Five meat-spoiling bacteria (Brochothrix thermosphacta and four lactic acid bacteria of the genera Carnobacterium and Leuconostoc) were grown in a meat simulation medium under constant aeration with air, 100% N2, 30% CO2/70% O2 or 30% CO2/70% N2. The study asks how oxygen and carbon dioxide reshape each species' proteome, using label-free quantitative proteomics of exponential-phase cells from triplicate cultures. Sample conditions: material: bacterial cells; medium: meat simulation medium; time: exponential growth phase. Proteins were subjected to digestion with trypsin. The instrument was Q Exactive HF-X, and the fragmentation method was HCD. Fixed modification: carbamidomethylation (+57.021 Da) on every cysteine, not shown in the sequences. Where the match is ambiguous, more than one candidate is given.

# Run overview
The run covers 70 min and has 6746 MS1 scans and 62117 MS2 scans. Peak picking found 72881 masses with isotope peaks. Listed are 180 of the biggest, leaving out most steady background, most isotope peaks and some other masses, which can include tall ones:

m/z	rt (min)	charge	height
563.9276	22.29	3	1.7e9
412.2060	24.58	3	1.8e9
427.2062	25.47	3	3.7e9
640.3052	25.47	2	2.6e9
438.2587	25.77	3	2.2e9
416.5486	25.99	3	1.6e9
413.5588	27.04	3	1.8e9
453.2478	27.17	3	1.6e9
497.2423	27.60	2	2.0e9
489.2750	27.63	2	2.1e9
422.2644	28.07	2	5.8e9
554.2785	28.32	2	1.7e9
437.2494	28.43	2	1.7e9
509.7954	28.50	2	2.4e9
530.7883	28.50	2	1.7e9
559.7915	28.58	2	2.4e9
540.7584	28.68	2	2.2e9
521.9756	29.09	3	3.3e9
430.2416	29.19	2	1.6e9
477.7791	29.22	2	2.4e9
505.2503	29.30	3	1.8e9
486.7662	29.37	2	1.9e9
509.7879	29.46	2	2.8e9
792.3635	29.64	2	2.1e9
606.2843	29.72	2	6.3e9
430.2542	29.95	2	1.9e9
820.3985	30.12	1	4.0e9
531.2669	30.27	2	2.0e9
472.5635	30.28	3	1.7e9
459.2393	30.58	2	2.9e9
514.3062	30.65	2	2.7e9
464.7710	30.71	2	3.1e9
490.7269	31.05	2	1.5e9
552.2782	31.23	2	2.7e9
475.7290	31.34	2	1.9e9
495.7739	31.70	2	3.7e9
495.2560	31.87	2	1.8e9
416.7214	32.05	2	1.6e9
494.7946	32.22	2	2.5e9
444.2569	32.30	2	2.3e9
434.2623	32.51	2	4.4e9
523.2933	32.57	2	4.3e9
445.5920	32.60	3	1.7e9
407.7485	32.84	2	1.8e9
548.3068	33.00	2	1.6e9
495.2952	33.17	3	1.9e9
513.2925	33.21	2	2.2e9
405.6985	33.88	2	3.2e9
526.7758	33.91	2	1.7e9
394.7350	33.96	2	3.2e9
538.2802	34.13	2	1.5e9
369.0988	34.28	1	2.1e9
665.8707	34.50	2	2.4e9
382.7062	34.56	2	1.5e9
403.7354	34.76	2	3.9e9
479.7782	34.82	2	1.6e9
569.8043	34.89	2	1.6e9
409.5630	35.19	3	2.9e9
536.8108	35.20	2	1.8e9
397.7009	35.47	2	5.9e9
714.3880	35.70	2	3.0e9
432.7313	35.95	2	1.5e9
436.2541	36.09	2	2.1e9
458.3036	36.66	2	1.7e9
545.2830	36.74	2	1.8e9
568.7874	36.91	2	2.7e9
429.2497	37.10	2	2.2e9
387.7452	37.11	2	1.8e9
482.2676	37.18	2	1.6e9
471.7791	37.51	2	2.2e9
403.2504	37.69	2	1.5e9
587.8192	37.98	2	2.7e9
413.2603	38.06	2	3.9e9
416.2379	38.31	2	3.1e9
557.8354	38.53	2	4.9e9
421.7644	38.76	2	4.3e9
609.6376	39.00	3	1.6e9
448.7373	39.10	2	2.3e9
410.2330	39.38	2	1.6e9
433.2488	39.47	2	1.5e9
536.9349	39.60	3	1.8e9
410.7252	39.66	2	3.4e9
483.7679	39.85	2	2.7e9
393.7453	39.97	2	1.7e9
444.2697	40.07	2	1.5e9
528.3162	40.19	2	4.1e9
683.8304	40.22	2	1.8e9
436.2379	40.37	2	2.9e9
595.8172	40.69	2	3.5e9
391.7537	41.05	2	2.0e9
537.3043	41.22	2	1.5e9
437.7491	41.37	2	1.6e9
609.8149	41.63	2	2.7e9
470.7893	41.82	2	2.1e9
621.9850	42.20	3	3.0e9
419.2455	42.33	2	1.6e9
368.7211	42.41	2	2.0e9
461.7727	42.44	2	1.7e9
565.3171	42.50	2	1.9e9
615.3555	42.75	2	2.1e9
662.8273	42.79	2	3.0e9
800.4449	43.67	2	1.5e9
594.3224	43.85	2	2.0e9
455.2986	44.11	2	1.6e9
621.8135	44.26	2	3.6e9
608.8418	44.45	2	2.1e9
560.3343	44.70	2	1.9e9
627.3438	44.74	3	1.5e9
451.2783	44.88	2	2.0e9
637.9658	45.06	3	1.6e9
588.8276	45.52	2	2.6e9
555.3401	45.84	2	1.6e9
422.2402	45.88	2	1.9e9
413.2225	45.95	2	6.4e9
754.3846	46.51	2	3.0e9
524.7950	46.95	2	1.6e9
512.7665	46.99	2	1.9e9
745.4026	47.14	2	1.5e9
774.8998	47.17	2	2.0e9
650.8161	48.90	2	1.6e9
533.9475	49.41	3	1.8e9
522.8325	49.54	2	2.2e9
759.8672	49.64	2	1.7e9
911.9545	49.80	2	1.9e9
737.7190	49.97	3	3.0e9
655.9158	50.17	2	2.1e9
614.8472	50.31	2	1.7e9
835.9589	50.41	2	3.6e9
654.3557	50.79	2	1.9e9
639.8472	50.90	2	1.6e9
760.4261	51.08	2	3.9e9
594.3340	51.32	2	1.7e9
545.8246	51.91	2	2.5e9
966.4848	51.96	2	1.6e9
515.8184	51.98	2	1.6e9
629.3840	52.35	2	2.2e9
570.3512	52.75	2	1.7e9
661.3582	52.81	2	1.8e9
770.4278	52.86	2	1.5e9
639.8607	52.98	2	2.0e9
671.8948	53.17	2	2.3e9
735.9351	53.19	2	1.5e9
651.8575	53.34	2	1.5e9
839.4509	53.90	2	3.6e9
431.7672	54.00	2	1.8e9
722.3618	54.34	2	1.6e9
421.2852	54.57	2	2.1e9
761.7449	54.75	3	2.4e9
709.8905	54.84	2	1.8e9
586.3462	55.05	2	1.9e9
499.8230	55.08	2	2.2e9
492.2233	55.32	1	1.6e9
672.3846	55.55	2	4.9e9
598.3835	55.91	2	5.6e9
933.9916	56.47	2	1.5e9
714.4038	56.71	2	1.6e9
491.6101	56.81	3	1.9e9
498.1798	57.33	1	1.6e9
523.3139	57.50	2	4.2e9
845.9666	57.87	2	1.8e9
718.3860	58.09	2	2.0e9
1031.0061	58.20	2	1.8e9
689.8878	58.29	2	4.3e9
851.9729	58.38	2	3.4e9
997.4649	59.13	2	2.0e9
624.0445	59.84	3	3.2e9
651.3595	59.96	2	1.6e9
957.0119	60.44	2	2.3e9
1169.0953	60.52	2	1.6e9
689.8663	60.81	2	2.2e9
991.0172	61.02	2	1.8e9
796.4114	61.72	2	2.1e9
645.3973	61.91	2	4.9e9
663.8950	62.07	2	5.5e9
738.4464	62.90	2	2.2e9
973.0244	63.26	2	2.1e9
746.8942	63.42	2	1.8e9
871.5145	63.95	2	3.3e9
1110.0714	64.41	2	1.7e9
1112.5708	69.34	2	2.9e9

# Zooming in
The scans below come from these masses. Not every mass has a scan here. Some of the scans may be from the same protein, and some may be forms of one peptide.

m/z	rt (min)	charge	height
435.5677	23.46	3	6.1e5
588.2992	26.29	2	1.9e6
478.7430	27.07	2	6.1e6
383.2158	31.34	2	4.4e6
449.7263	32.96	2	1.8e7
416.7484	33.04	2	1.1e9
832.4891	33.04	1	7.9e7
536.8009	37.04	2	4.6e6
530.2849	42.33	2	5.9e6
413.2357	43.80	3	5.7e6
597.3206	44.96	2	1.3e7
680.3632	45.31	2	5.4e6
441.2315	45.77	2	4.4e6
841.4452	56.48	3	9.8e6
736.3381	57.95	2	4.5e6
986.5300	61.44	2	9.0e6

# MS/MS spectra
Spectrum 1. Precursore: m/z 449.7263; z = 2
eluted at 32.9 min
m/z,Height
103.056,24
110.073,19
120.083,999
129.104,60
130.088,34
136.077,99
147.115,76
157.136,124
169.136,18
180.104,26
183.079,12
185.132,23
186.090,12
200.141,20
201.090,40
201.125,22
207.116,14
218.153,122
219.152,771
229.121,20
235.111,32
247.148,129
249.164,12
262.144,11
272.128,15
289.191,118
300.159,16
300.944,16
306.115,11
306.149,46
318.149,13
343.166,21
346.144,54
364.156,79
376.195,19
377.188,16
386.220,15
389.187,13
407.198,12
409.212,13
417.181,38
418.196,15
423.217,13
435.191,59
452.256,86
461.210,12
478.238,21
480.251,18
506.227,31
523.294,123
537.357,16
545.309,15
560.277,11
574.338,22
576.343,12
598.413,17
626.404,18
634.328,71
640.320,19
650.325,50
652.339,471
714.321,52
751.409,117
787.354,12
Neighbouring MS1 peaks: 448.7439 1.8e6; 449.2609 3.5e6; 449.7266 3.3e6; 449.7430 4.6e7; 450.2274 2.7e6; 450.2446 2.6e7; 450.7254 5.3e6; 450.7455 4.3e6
First choice: AISM(+15.99)AFDK (40%); else another sequence or form (60%)
Peak assignments:
- imm(F), 120.083
- y1-H2O+, 129.104
- y1-NH3+, 130.088
- y1+, 147.115
- a2+, 157.136
- b2+, 185.132
- y2+, 262.144
- internal SM(+15.99)A, 306.115
- y3+, 409.212
- y4+, 480.251
- y6-CH4SO+, 650.325
- y6+, 714.321

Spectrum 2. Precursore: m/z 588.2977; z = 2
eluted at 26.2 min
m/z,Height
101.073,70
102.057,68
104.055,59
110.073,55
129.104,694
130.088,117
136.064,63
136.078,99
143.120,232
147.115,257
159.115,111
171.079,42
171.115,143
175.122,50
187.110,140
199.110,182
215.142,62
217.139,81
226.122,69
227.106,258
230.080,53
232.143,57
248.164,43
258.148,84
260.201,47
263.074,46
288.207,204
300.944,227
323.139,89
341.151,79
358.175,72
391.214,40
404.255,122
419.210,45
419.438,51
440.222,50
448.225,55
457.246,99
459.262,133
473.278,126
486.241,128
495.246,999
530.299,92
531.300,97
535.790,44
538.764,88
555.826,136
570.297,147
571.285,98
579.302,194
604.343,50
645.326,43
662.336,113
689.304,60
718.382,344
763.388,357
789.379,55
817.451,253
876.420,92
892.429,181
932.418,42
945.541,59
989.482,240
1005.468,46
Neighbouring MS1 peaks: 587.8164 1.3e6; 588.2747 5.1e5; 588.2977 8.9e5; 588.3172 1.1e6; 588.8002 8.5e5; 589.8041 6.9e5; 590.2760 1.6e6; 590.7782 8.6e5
First choice: VSPETMQQQK (98%)
Peak assignments:
- imm(Q), 101.073
- imm(E), 102.057
- imm(M), 104.055
- y1-H2O+, 129.104
- y1-NH3+, 130.088
- y1+, 147.115
- a2+, 159.115
- b2+, 187.110
- y2-NH3+, 258.148
- y8-H2O++, 486.241
- y8++, 495.246
- y4+, 531.300
- y9++, 538.764
- y5+, 662.336
- y6+, 763.388
- y7+, 892.429
- y8+, 989.482
Likely interfering peptide: DNKVNAESGLK [z=2] - b2+ 230.080, y2+ 260.201, b3+ 358.175, y4+ 404.255, b4+ 457.246, y7+ 718.382, y8+ 817.451

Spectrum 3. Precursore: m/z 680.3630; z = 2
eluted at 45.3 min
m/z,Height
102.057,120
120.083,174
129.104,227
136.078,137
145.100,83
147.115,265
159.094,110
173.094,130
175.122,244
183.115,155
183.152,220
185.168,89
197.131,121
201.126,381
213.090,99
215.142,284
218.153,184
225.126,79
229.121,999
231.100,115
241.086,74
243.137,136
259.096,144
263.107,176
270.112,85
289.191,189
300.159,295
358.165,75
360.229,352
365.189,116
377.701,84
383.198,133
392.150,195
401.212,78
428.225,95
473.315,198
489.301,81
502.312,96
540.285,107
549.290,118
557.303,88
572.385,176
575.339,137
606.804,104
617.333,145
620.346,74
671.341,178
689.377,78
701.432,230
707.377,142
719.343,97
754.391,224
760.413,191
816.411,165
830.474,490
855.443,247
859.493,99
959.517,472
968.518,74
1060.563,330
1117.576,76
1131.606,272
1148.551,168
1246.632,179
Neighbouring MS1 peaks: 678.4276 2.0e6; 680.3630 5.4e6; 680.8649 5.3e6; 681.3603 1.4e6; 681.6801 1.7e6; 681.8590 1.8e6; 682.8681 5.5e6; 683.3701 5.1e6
First choice: LDATEEEVIAAAK (99%)
Peak assignments:
- imm(E), 102.057
- y1-H2O+, 129.104
- internal AT-CO, 145.100
- y1+, 147.115
- internal AT, 173.094
- a2+, 201.126
- internal TE-H2O, 213.090
- y2+, 218.153
- b2+, 229.121
- internal TE, 231.100
- internal EE-H2O, 241.086
- internal EE, 259.096
- y3+, 289.191
- b3+, 300.159
- internal EEV, 358.165
- y4+, 360.229
- b4-H2O+, 383.198
- b4+, 401.212
- y5+, 473.315
- y11-H2O++, 557.303
- y6+, 572.385
- y7+, 701.432
- y8+, 830.474
- y9+, 959.517
- y10+, 1060.563
- y11+, 1131.606
- y12+, 1246.632

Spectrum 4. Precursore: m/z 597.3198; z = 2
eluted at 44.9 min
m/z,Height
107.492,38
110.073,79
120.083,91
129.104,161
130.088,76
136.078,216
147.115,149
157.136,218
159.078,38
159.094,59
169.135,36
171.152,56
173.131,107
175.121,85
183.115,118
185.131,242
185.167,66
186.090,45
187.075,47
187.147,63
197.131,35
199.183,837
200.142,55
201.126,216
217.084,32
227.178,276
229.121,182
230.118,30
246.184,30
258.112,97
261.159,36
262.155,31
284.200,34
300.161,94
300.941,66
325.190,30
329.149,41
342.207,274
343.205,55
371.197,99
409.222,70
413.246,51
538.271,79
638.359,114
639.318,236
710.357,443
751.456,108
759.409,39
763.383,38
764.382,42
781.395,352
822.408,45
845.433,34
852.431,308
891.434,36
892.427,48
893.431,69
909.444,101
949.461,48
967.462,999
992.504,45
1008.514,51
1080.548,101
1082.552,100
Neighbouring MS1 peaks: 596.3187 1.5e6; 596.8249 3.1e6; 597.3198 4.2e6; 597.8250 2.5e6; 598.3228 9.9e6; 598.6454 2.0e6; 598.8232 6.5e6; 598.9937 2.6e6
First choice: LLDAAATEFSR (99%)
Peak assignments:
- imm(F), 120.083
- internal DA-CO, 159.078
- y1+, 175.121
- internal DA, 187.075
- a2+, 199.183
- internal LD-CO, 201.126
- b2+, 227.178
- internal LD, 229.121
- internal DAA, 258.112
- y2+, 262.155
- internal LDA, 300.161
- internal DAAA, 329.149
- b3+, 342.207
- internal LDAA, 371.197
- y3+, 409.222
- b4+, 413.246
- y4+, 538.271
- b7-H2O+, 638.359
- y5+, 639.318
- y6+, 710.357
- y7-H2O+, 763.383
- y7+, 781.395
- y8+, 852.431
- y9+, 967.462
- y10+, 1080.548

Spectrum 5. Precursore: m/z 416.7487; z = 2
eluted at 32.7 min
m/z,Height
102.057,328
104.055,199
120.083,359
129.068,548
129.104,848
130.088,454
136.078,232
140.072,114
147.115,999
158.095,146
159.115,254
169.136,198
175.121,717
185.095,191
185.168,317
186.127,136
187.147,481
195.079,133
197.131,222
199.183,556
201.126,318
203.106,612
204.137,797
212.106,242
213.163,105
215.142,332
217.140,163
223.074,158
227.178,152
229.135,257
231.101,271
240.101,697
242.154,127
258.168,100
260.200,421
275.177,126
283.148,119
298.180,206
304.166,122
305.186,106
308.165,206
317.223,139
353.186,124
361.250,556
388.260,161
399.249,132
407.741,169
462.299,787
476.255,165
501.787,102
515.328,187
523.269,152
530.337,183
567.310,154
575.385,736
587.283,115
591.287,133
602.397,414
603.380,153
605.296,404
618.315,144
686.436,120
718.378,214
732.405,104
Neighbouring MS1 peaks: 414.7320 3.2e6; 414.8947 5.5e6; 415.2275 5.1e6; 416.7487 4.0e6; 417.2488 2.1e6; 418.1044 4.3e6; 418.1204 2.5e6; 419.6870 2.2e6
First choice: EQLTTLK (90%); else TETLLQK (5%)
Another sequence also explains some of the peaks.
Peak assignments (best match):
- a1+, 102.057
- y1-H2O+, 129.104
- y1-NH3+, 130.088
- y1+, 147.115
- b2-H2O+, 240.101
- y2+, 260.200
- b3-H2O+, 353.186
- y3+, 361.250
- precursor-H2O++, 407.741
- y4+, 462.299
- y5+, 575.385

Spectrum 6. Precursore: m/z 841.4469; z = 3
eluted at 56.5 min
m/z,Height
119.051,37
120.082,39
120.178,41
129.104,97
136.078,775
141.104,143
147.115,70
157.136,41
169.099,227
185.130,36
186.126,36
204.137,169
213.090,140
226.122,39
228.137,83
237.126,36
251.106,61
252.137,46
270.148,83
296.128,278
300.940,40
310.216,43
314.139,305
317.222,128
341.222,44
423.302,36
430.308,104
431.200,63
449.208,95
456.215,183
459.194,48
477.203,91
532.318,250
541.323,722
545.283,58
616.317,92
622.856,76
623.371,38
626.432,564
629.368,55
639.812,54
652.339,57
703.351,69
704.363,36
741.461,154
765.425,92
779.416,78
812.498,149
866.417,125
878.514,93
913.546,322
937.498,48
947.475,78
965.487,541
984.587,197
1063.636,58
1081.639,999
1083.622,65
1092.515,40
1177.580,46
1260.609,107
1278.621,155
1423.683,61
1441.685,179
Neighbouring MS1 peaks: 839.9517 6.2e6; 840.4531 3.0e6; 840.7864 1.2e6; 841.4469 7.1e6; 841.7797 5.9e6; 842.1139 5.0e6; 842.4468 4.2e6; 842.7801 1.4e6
First choice: DKGMLASYVPDTYPATADPVLLGK (99%)
Peak assignments:
- y1-H2O+, 129.104
- imm(Y), 136.078
- internal PA-CO, 141.104
- y1+, 147.115
- internal LA-CO, 157.136
- internal PA, 169.099
- internal LA, 185.130
- y2-H2O+, 186.126
- y2+, 204.137
- internal PD, 213.090
- b2-H2O+, 226.122
- internal SY, 251.106
- internal PAT-H2O, 252.137
- internal PAT, 270.148
- internal PDT-H2O, 296.128
- internal PVL, 310.216
- internal PDT, 314.139
- y3+, 317.222
- internal PVLL, 423.302
- y4+, 430.308
- internal PATAD, 456.215
- internal PDTY, 477.203
- y11-H2O++, 532.318
- y11++, 541.323
- b5+, 545.283
- b6+, 616.317
- y12++, 622.856
- y6+, 626.432
- b12++, 639.812
- b7+, 703.351
- y7+, 741.461
- y15++, 779.416
- y8+, 812.498
- b8+, 866.417
- y9+, 913.546
- a9+, 937.498
- b9-H2O+, 947.475
- b9+, 965.487
- y10+, 984.587
- y11-H2O+, 1063.636
- y11+, 1081.639
- b11+, 1177.580
- b12-H2O+, 1260.609
- b12+, 1278.621
- b13-H2O+, 1423.683
- b13+, 1441.685

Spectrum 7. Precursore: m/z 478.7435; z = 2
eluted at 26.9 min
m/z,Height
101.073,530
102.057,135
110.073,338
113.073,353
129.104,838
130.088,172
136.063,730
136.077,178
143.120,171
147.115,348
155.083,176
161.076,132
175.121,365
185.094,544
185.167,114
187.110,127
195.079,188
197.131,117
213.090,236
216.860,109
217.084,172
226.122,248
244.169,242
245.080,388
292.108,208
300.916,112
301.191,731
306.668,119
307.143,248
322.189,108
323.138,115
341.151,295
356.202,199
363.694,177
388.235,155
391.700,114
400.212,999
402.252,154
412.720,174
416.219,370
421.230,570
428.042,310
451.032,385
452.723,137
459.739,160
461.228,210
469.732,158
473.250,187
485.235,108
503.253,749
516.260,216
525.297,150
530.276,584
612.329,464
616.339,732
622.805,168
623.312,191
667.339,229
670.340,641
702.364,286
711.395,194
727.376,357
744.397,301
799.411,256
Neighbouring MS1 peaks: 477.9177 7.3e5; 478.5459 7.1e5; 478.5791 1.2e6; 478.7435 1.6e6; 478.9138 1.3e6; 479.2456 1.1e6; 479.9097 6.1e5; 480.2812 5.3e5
First choice: DPQLSN(+0.98)GPK (99%)
Peak assignments:
- imm(Q), 101.073
- y1-H2O+, 129.104
- y1-NH3+, 130.088
- y1+, 147.115
- a2+, 185.094
- b2-H2O+, 195.079
- b2+, 213.090
- y2+, 244.169
- y3+, 301.191
- b3-H2O+, 323.138
- b3+, 341.151
- y7-H2O++, 363.694
- y8-NH3++, 412.720
- y4+, 416.219
- y8++, 421.230
- y5+, 503.253
- y6+, 616.339
- y7-NH3+, 727.376
- y7+, 744.397

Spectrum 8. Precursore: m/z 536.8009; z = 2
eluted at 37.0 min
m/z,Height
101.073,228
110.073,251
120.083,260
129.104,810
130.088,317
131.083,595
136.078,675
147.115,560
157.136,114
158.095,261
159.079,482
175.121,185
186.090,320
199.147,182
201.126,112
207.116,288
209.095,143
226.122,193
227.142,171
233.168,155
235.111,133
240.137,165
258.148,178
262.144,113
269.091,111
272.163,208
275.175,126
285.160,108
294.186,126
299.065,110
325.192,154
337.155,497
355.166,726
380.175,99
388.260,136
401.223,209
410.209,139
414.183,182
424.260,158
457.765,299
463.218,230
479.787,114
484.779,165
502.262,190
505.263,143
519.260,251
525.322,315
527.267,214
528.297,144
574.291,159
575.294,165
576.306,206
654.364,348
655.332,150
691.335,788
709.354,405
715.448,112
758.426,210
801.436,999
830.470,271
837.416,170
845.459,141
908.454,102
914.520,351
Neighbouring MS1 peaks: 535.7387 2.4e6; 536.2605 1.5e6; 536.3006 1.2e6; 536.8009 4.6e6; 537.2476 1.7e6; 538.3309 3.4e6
First choice: SAIFEHLQK (99%)
Peak assignments:
- imm(Q), 101.073
- imm(H), 110.073
- imm(F), 120.083
- y1-H2O+, 129.104
- y1-NH3+, 130.088
- a2+, 131.083
- y1+, 147.115
- b2+, 159.079
- y2-NH3+, 258.148
- b3+, 272.163
- y2+, 275.175
- y3+, 388.260
- y6++, 401.223
- internal FEH, 414.183
- y7++, 457.765
- y4+, 525.322
- internal IFEH, 527.267
- y5+, 654.364
- y6+, 801.436
- y7+, 914.520

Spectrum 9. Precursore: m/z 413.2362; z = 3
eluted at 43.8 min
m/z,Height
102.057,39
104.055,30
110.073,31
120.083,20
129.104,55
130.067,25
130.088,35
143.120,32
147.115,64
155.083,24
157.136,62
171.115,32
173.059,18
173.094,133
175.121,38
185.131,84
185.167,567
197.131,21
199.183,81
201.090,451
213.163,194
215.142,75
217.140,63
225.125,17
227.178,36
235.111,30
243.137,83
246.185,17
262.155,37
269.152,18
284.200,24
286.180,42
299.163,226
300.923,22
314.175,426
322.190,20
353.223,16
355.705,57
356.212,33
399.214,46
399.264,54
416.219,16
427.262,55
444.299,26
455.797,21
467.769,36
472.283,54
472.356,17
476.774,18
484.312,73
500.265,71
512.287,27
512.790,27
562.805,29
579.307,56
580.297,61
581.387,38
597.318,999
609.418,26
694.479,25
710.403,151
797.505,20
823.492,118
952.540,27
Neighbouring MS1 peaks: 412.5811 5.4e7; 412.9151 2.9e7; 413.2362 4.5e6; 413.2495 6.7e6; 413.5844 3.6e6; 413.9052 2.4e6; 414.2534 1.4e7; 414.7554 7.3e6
First choice: IGDEDVHLLVK (90%)
Peak assignments:
- imm(E), 102.057
- imm(H), 110.073
- y1-H2O+, 129.104
- y1-NH3+, 130.088
- a2+, 143.120
- y1+, 147.115
- b2+, 171.115
- y2+, 246.185
- y8-H2O++, 467.769
- y4+, 472.356
- y8++, 476.774
- y10++, 562.805
- y5+, 609.418
- y8+, 952.540
Likely interfering peptide: VLAELLPTHSR [z=3] - y1+ 175.121, b2+ 213.163, y2+ 262.155, b3+ 284.200, y3+ 399.214, y4+ 500.265, y5+ 597.318, y6+ 710.403, y7+ 823.492

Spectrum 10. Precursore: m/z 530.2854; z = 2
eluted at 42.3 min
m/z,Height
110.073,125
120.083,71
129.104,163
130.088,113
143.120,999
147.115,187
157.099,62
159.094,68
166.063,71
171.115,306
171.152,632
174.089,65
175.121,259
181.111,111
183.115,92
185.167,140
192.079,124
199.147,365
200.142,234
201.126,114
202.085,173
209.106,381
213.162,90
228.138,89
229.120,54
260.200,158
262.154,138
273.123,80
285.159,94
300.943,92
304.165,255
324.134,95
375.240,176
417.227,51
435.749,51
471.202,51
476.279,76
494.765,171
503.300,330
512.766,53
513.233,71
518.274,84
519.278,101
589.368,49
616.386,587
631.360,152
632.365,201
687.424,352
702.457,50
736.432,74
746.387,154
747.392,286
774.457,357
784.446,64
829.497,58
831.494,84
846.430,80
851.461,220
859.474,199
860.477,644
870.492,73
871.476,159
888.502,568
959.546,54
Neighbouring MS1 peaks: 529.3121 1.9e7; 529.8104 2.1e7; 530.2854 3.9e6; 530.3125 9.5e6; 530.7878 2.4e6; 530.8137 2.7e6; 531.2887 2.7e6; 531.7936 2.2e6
First choice: AHDFISELK (99%)
Peak assignments:
- imm(H), 110.073
- imm(F), 120.083
- y1-H2O+, 129.104
- y1-NH3+, 130.088
- y1+, 147.115
- a2+, 181.111
- b2+, 209.106
- y2+, 260.200
- b3+, 324.134
- y7-H2O++, 417.227
- b4+, 471.202
- y4+, 476.279
- y8++, 494.765
- y5+, 589.368
- y6+, 736.432
- y7+, 851.461
Likely interfering peptide: GINSALQLSR [z=2] - b2+ 171.115, y1+ 175.121, y2+ 262.154, b3+ 285.159, y3+ 375.240, y4+ 503.300, y5+ 616.386, y6+ 687.424, y7+ 774.457, y8+ 888.502

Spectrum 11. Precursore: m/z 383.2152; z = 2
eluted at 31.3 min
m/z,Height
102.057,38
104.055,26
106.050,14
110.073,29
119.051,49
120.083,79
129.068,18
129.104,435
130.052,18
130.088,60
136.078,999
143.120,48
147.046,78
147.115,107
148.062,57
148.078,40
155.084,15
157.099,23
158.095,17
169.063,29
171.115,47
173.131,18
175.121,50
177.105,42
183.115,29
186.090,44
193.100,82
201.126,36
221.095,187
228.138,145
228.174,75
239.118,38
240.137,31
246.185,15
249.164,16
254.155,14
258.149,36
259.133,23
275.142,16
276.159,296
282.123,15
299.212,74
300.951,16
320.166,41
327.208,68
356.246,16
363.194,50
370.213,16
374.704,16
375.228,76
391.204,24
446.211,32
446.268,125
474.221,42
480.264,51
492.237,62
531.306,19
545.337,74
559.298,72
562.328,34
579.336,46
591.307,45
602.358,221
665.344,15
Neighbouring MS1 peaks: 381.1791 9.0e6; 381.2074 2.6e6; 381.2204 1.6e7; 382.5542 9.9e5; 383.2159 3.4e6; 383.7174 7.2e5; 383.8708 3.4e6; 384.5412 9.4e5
First choice: YGVAVKE (99%)
Peak assignments:
- imm(E), 102.057
- internal GV-CO, 129.104
- y1-H2O+, 130.052
- imm(Y), 136.078
- internal VA-CO, 143.120
- y1+, 148.062
- internal GV, 157.099
- internal VA, 171.115
- a2+, 193.100
- b2+, 221.095
- internal GVA, 228.138
- internal VK, 228.174
- y2-H2O+, 258.149
- y2-NH3+, 259.133
- y2+, 276.159
- internal AVK, 299.212
- b3+, 320.166
- internal GVAV, 327.208
- precursor-NH3++, 374.704
- y3+, 375.228
- b4+, 391.204
- y4+, 446.268
- y5+, 545.337
- y6+, 602.358
Likely interfering peptide: KMDALVESEK [z=3] - y1+ 147.115, y3+ 363.194, b4+ 446.211, y4+ 492.237, b5+ 559.298, y5+ 591.307

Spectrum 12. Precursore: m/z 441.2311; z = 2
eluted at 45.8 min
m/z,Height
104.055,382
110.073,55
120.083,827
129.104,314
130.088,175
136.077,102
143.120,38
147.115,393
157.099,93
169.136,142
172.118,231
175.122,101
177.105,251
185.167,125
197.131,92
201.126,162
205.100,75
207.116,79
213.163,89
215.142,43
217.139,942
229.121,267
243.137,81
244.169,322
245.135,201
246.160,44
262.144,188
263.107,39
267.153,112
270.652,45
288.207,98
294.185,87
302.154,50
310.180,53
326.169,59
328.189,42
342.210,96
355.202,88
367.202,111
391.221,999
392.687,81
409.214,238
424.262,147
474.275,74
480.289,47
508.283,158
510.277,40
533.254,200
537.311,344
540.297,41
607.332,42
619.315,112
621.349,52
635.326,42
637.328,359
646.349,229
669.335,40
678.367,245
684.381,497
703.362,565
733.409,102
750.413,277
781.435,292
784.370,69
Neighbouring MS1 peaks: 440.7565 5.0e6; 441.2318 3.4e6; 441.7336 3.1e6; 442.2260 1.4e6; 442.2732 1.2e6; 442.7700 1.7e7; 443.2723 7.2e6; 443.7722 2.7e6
First choice: MLEVFDK (99%)
Peak assignments:
- imm(M), 104.055
- imm(F), 120.083
- y1-H2O+, 129.104
- y1-NH3+, 130.088
- y1+, 147.115
- a2+, 217.139
- b2+, 245.135
- y2+, 262.144
- internal LEV, 342.210
- y3+, 409.214
- y4+, 508.283
- y5-H2O+, 619.315
- y5+, 637.328
- y6+, 750.413

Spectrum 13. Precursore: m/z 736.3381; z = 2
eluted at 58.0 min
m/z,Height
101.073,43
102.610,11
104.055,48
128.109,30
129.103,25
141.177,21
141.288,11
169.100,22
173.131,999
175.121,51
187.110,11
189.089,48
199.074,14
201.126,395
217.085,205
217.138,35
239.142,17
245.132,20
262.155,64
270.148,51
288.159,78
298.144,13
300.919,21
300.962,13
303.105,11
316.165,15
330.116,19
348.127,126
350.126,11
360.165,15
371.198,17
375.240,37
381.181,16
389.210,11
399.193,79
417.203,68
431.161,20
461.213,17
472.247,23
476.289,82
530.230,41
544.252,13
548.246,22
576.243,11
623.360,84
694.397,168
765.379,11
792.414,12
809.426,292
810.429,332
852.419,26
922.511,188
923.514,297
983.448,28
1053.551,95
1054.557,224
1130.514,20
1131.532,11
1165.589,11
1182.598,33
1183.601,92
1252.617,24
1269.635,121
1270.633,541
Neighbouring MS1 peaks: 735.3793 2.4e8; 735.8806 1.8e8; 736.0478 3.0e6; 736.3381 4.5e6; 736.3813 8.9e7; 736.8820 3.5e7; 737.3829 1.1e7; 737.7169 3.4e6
First choice: GDPAFMSFWQER isolated at M+1 (40%); else another sequence or form (60%)
Peak assignments:
- imm(M), 104.055
- y1+, 175.121
- y5+, 765.379
- y7+, 983.448
- y8+, 1130.514

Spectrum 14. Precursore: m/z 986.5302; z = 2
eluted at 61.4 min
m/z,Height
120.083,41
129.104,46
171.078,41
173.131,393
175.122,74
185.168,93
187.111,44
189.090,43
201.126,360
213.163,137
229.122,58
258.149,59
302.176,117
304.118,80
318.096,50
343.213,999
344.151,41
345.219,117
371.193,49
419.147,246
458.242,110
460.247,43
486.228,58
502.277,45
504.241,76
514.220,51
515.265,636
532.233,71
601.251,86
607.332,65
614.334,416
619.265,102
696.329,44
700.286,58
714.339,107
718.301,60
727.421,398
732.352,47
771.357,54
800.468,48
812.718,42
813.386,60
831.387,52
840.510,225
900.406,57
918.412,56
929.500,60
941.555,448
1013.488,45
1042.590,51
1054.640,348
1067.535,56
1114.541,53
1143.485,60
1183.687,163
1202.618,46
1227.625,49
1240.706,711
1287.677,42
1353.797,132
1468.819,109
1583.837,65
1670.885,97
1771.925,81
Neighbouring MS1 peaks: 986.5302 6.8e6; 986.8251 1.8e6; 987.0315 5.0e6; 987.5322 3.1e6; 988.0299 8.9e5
First choice: TVTSDDLGELTLLVGDPAR (99%)
Peak assignments:
- internal TS-H2O, 171.078
- a2+, 173.131
- y1+, 175.122
- internal LV-CO, 185.168
- internal TS, 189.090
- b2+, 201.126
- internal LV, 213.163
- internal DL, 229.122
- b3+, 302.176
- internal TSD, 304.118
- internal SDD, 318.096
- y3+, 343.213
- internal DDL, 344.151
- internal TSDD, 419.147
- y4+, 458.242
- b5-H2O+, 486.228
- b5+, 504.241
- y5+, 515.265
- b6-H2O+, 601.251
- y6+, 614.334
- b6+, 619.265
- b7-H2O+, 714.339
- y7+, 727.421
- b7+, 732.352
- b8-H2O+, 771.357
- y8+, 840.510
- b9-H2O+, 900.406
- b9+, 918.412
- y9+, 941.555
- b10-H2O+, 1013.488
- y10+, 1054.640
- b11-H2O+, 1114.541
- y11+, 1183.687
- b12-H2O+, 1227.625
- y12+, 1240.706
- y13+, 1353.797
- y14+, 1468.819
- y15+, 1583.837
- y16+, 1670.885
- y17+, 1771.925

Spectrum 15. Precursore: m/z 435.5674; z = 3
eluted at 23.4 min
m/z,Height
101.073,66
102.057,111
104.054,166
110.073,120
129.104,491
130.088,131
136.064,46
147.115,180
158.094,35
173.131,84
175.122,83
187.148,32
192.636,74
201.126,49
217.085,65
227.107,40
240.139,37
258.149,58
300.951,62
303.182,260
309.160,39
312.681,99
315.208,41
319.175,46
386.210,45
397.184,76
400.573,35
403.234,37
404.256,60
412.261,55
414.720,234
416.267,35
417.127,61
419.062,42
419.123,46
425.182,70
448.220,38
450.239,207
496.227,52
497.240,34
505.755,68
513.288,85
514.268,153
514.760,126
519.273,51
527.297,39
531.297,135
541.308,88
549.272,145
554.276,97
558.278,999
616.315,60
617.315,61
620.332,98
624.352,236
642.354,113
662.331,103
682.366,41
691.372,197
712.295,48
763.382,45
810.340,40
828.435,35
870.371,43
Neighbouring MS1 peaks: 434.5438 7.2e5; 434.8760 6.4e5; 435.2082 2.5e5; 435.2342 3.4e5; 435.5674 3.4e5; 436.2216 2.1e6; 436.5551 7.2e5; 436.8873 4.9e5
First choice: KVSPETMQQQK isolated at M+1 (99%)
Peak assignments:
- imm(Q), 101.073
- imm(E), 102.057
- imm(M), 104.054
- y1-H2O+, 129.104
- y1-NH3+, 130.088
- y1+, 147.115
- y2-NH3+, 258.149
- b6-H2O++, 312.681
- b3+, 315.208
- y3-NH3+, 386.210
- y3+, 403.234
- b4+, 412.261
- y4-H2O+, 513.288
- y4-NH3+, 514.268
- y4+, 531.297
- b5+, 541.308
- b6-H2O+, 624.352
- b6+, 642.354
- y5+, 662.331
- y6+, 763.382

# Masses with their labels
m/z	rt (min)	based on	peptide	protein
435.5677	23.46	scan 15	KVSPETMQQQK isolated at M+1	TetR/AcrR family transcriptional regulator (A0A2R7ZYF6)
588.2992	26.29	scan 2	VSPETMQQQK	TetR/AcrR family transcriptional regulator (A0A2R7ZYF6)
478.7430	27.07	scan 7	DPQLSN(+0.98)GPK	Uridine phosphorylase (A0A2R8A3M2)
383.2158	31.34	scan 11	YGVAVKE	TetR/AcrR family transcriptional regulator (A0A2R7ZYF6)
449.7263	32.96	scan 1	AISM(+15.99)AFDK (only a guess)	Peptide ABC transporter substrate-binding protein (A0AAW8R9B1), if the peptide is right
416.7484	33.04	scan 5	EQLTTLK	-
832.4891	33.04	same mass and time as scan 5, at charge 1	EQLTTLK	-
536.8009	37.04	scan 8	SAIFEHLQK	Multidrug ABC transporter ATP-binding protein (A0A5F0N401)
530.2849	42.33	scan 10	AHDFISELK	Multidrug ABC transporter ATP-binding protein (A0A5F0N401)
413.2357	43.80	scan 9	IGDEDVHLLVK	TetR/AcrR family transcriptional regulator (A0A2R7ZYF6)
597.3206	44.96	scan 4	LLDAAATEFSR	TetR/AcrR family transcriptional regulator (A0A2R7ZYF6)
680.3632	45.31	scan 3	LDATEEEVIAAAK	Multidrug ABC transporter ATP-binding protein (A0A5F0N401)
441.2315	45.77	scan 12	MLEVFDK	TetR/AcrR family transcriptional regulator (A0A2R7ZYF6)
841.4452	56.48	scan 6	DKGMLASYVPDTYPATADPVLLGK	Uridine phosphorylase (A0A2R8A3M2)
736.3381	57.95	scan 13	GDPAFMSFWQER isolated at M+1 (only a guess)	Uridine phosphorylase (A0A2R8A3M2), if the peptide is right
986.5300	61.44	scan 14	TVTSDDLGELTLLVGDPAR	Uridine phosphorylase (A0A2R8A3M2)

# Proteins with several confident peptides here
- Scans 2, 4, 9, 11, 12 and 15: 6 peptides of TetR/AcrR family transcriptional regulator (CKN69_01205, A0A2R7ZYF6). These scans cover residues 17-27, 124-134, 156-166, 189-195 and 202-208 of its 208 residues.
- Scans 3, 8 and 10: 3 peptides of Multidrug ABC transporter ATP-binding protein (CKN69_04000, A0A5F0N401). These scans cover residues 110-118, 450-462 and 466-474 of its 593 residues.
- Scans 6, 7 and 14: 3 peptides of Uridine phosphorylase (CKN69_06845, A0A2R8A3M2). These scans cover residues 8-26, 112-135 and 165-173 of its 246 residues. Scan 13 may belong here too.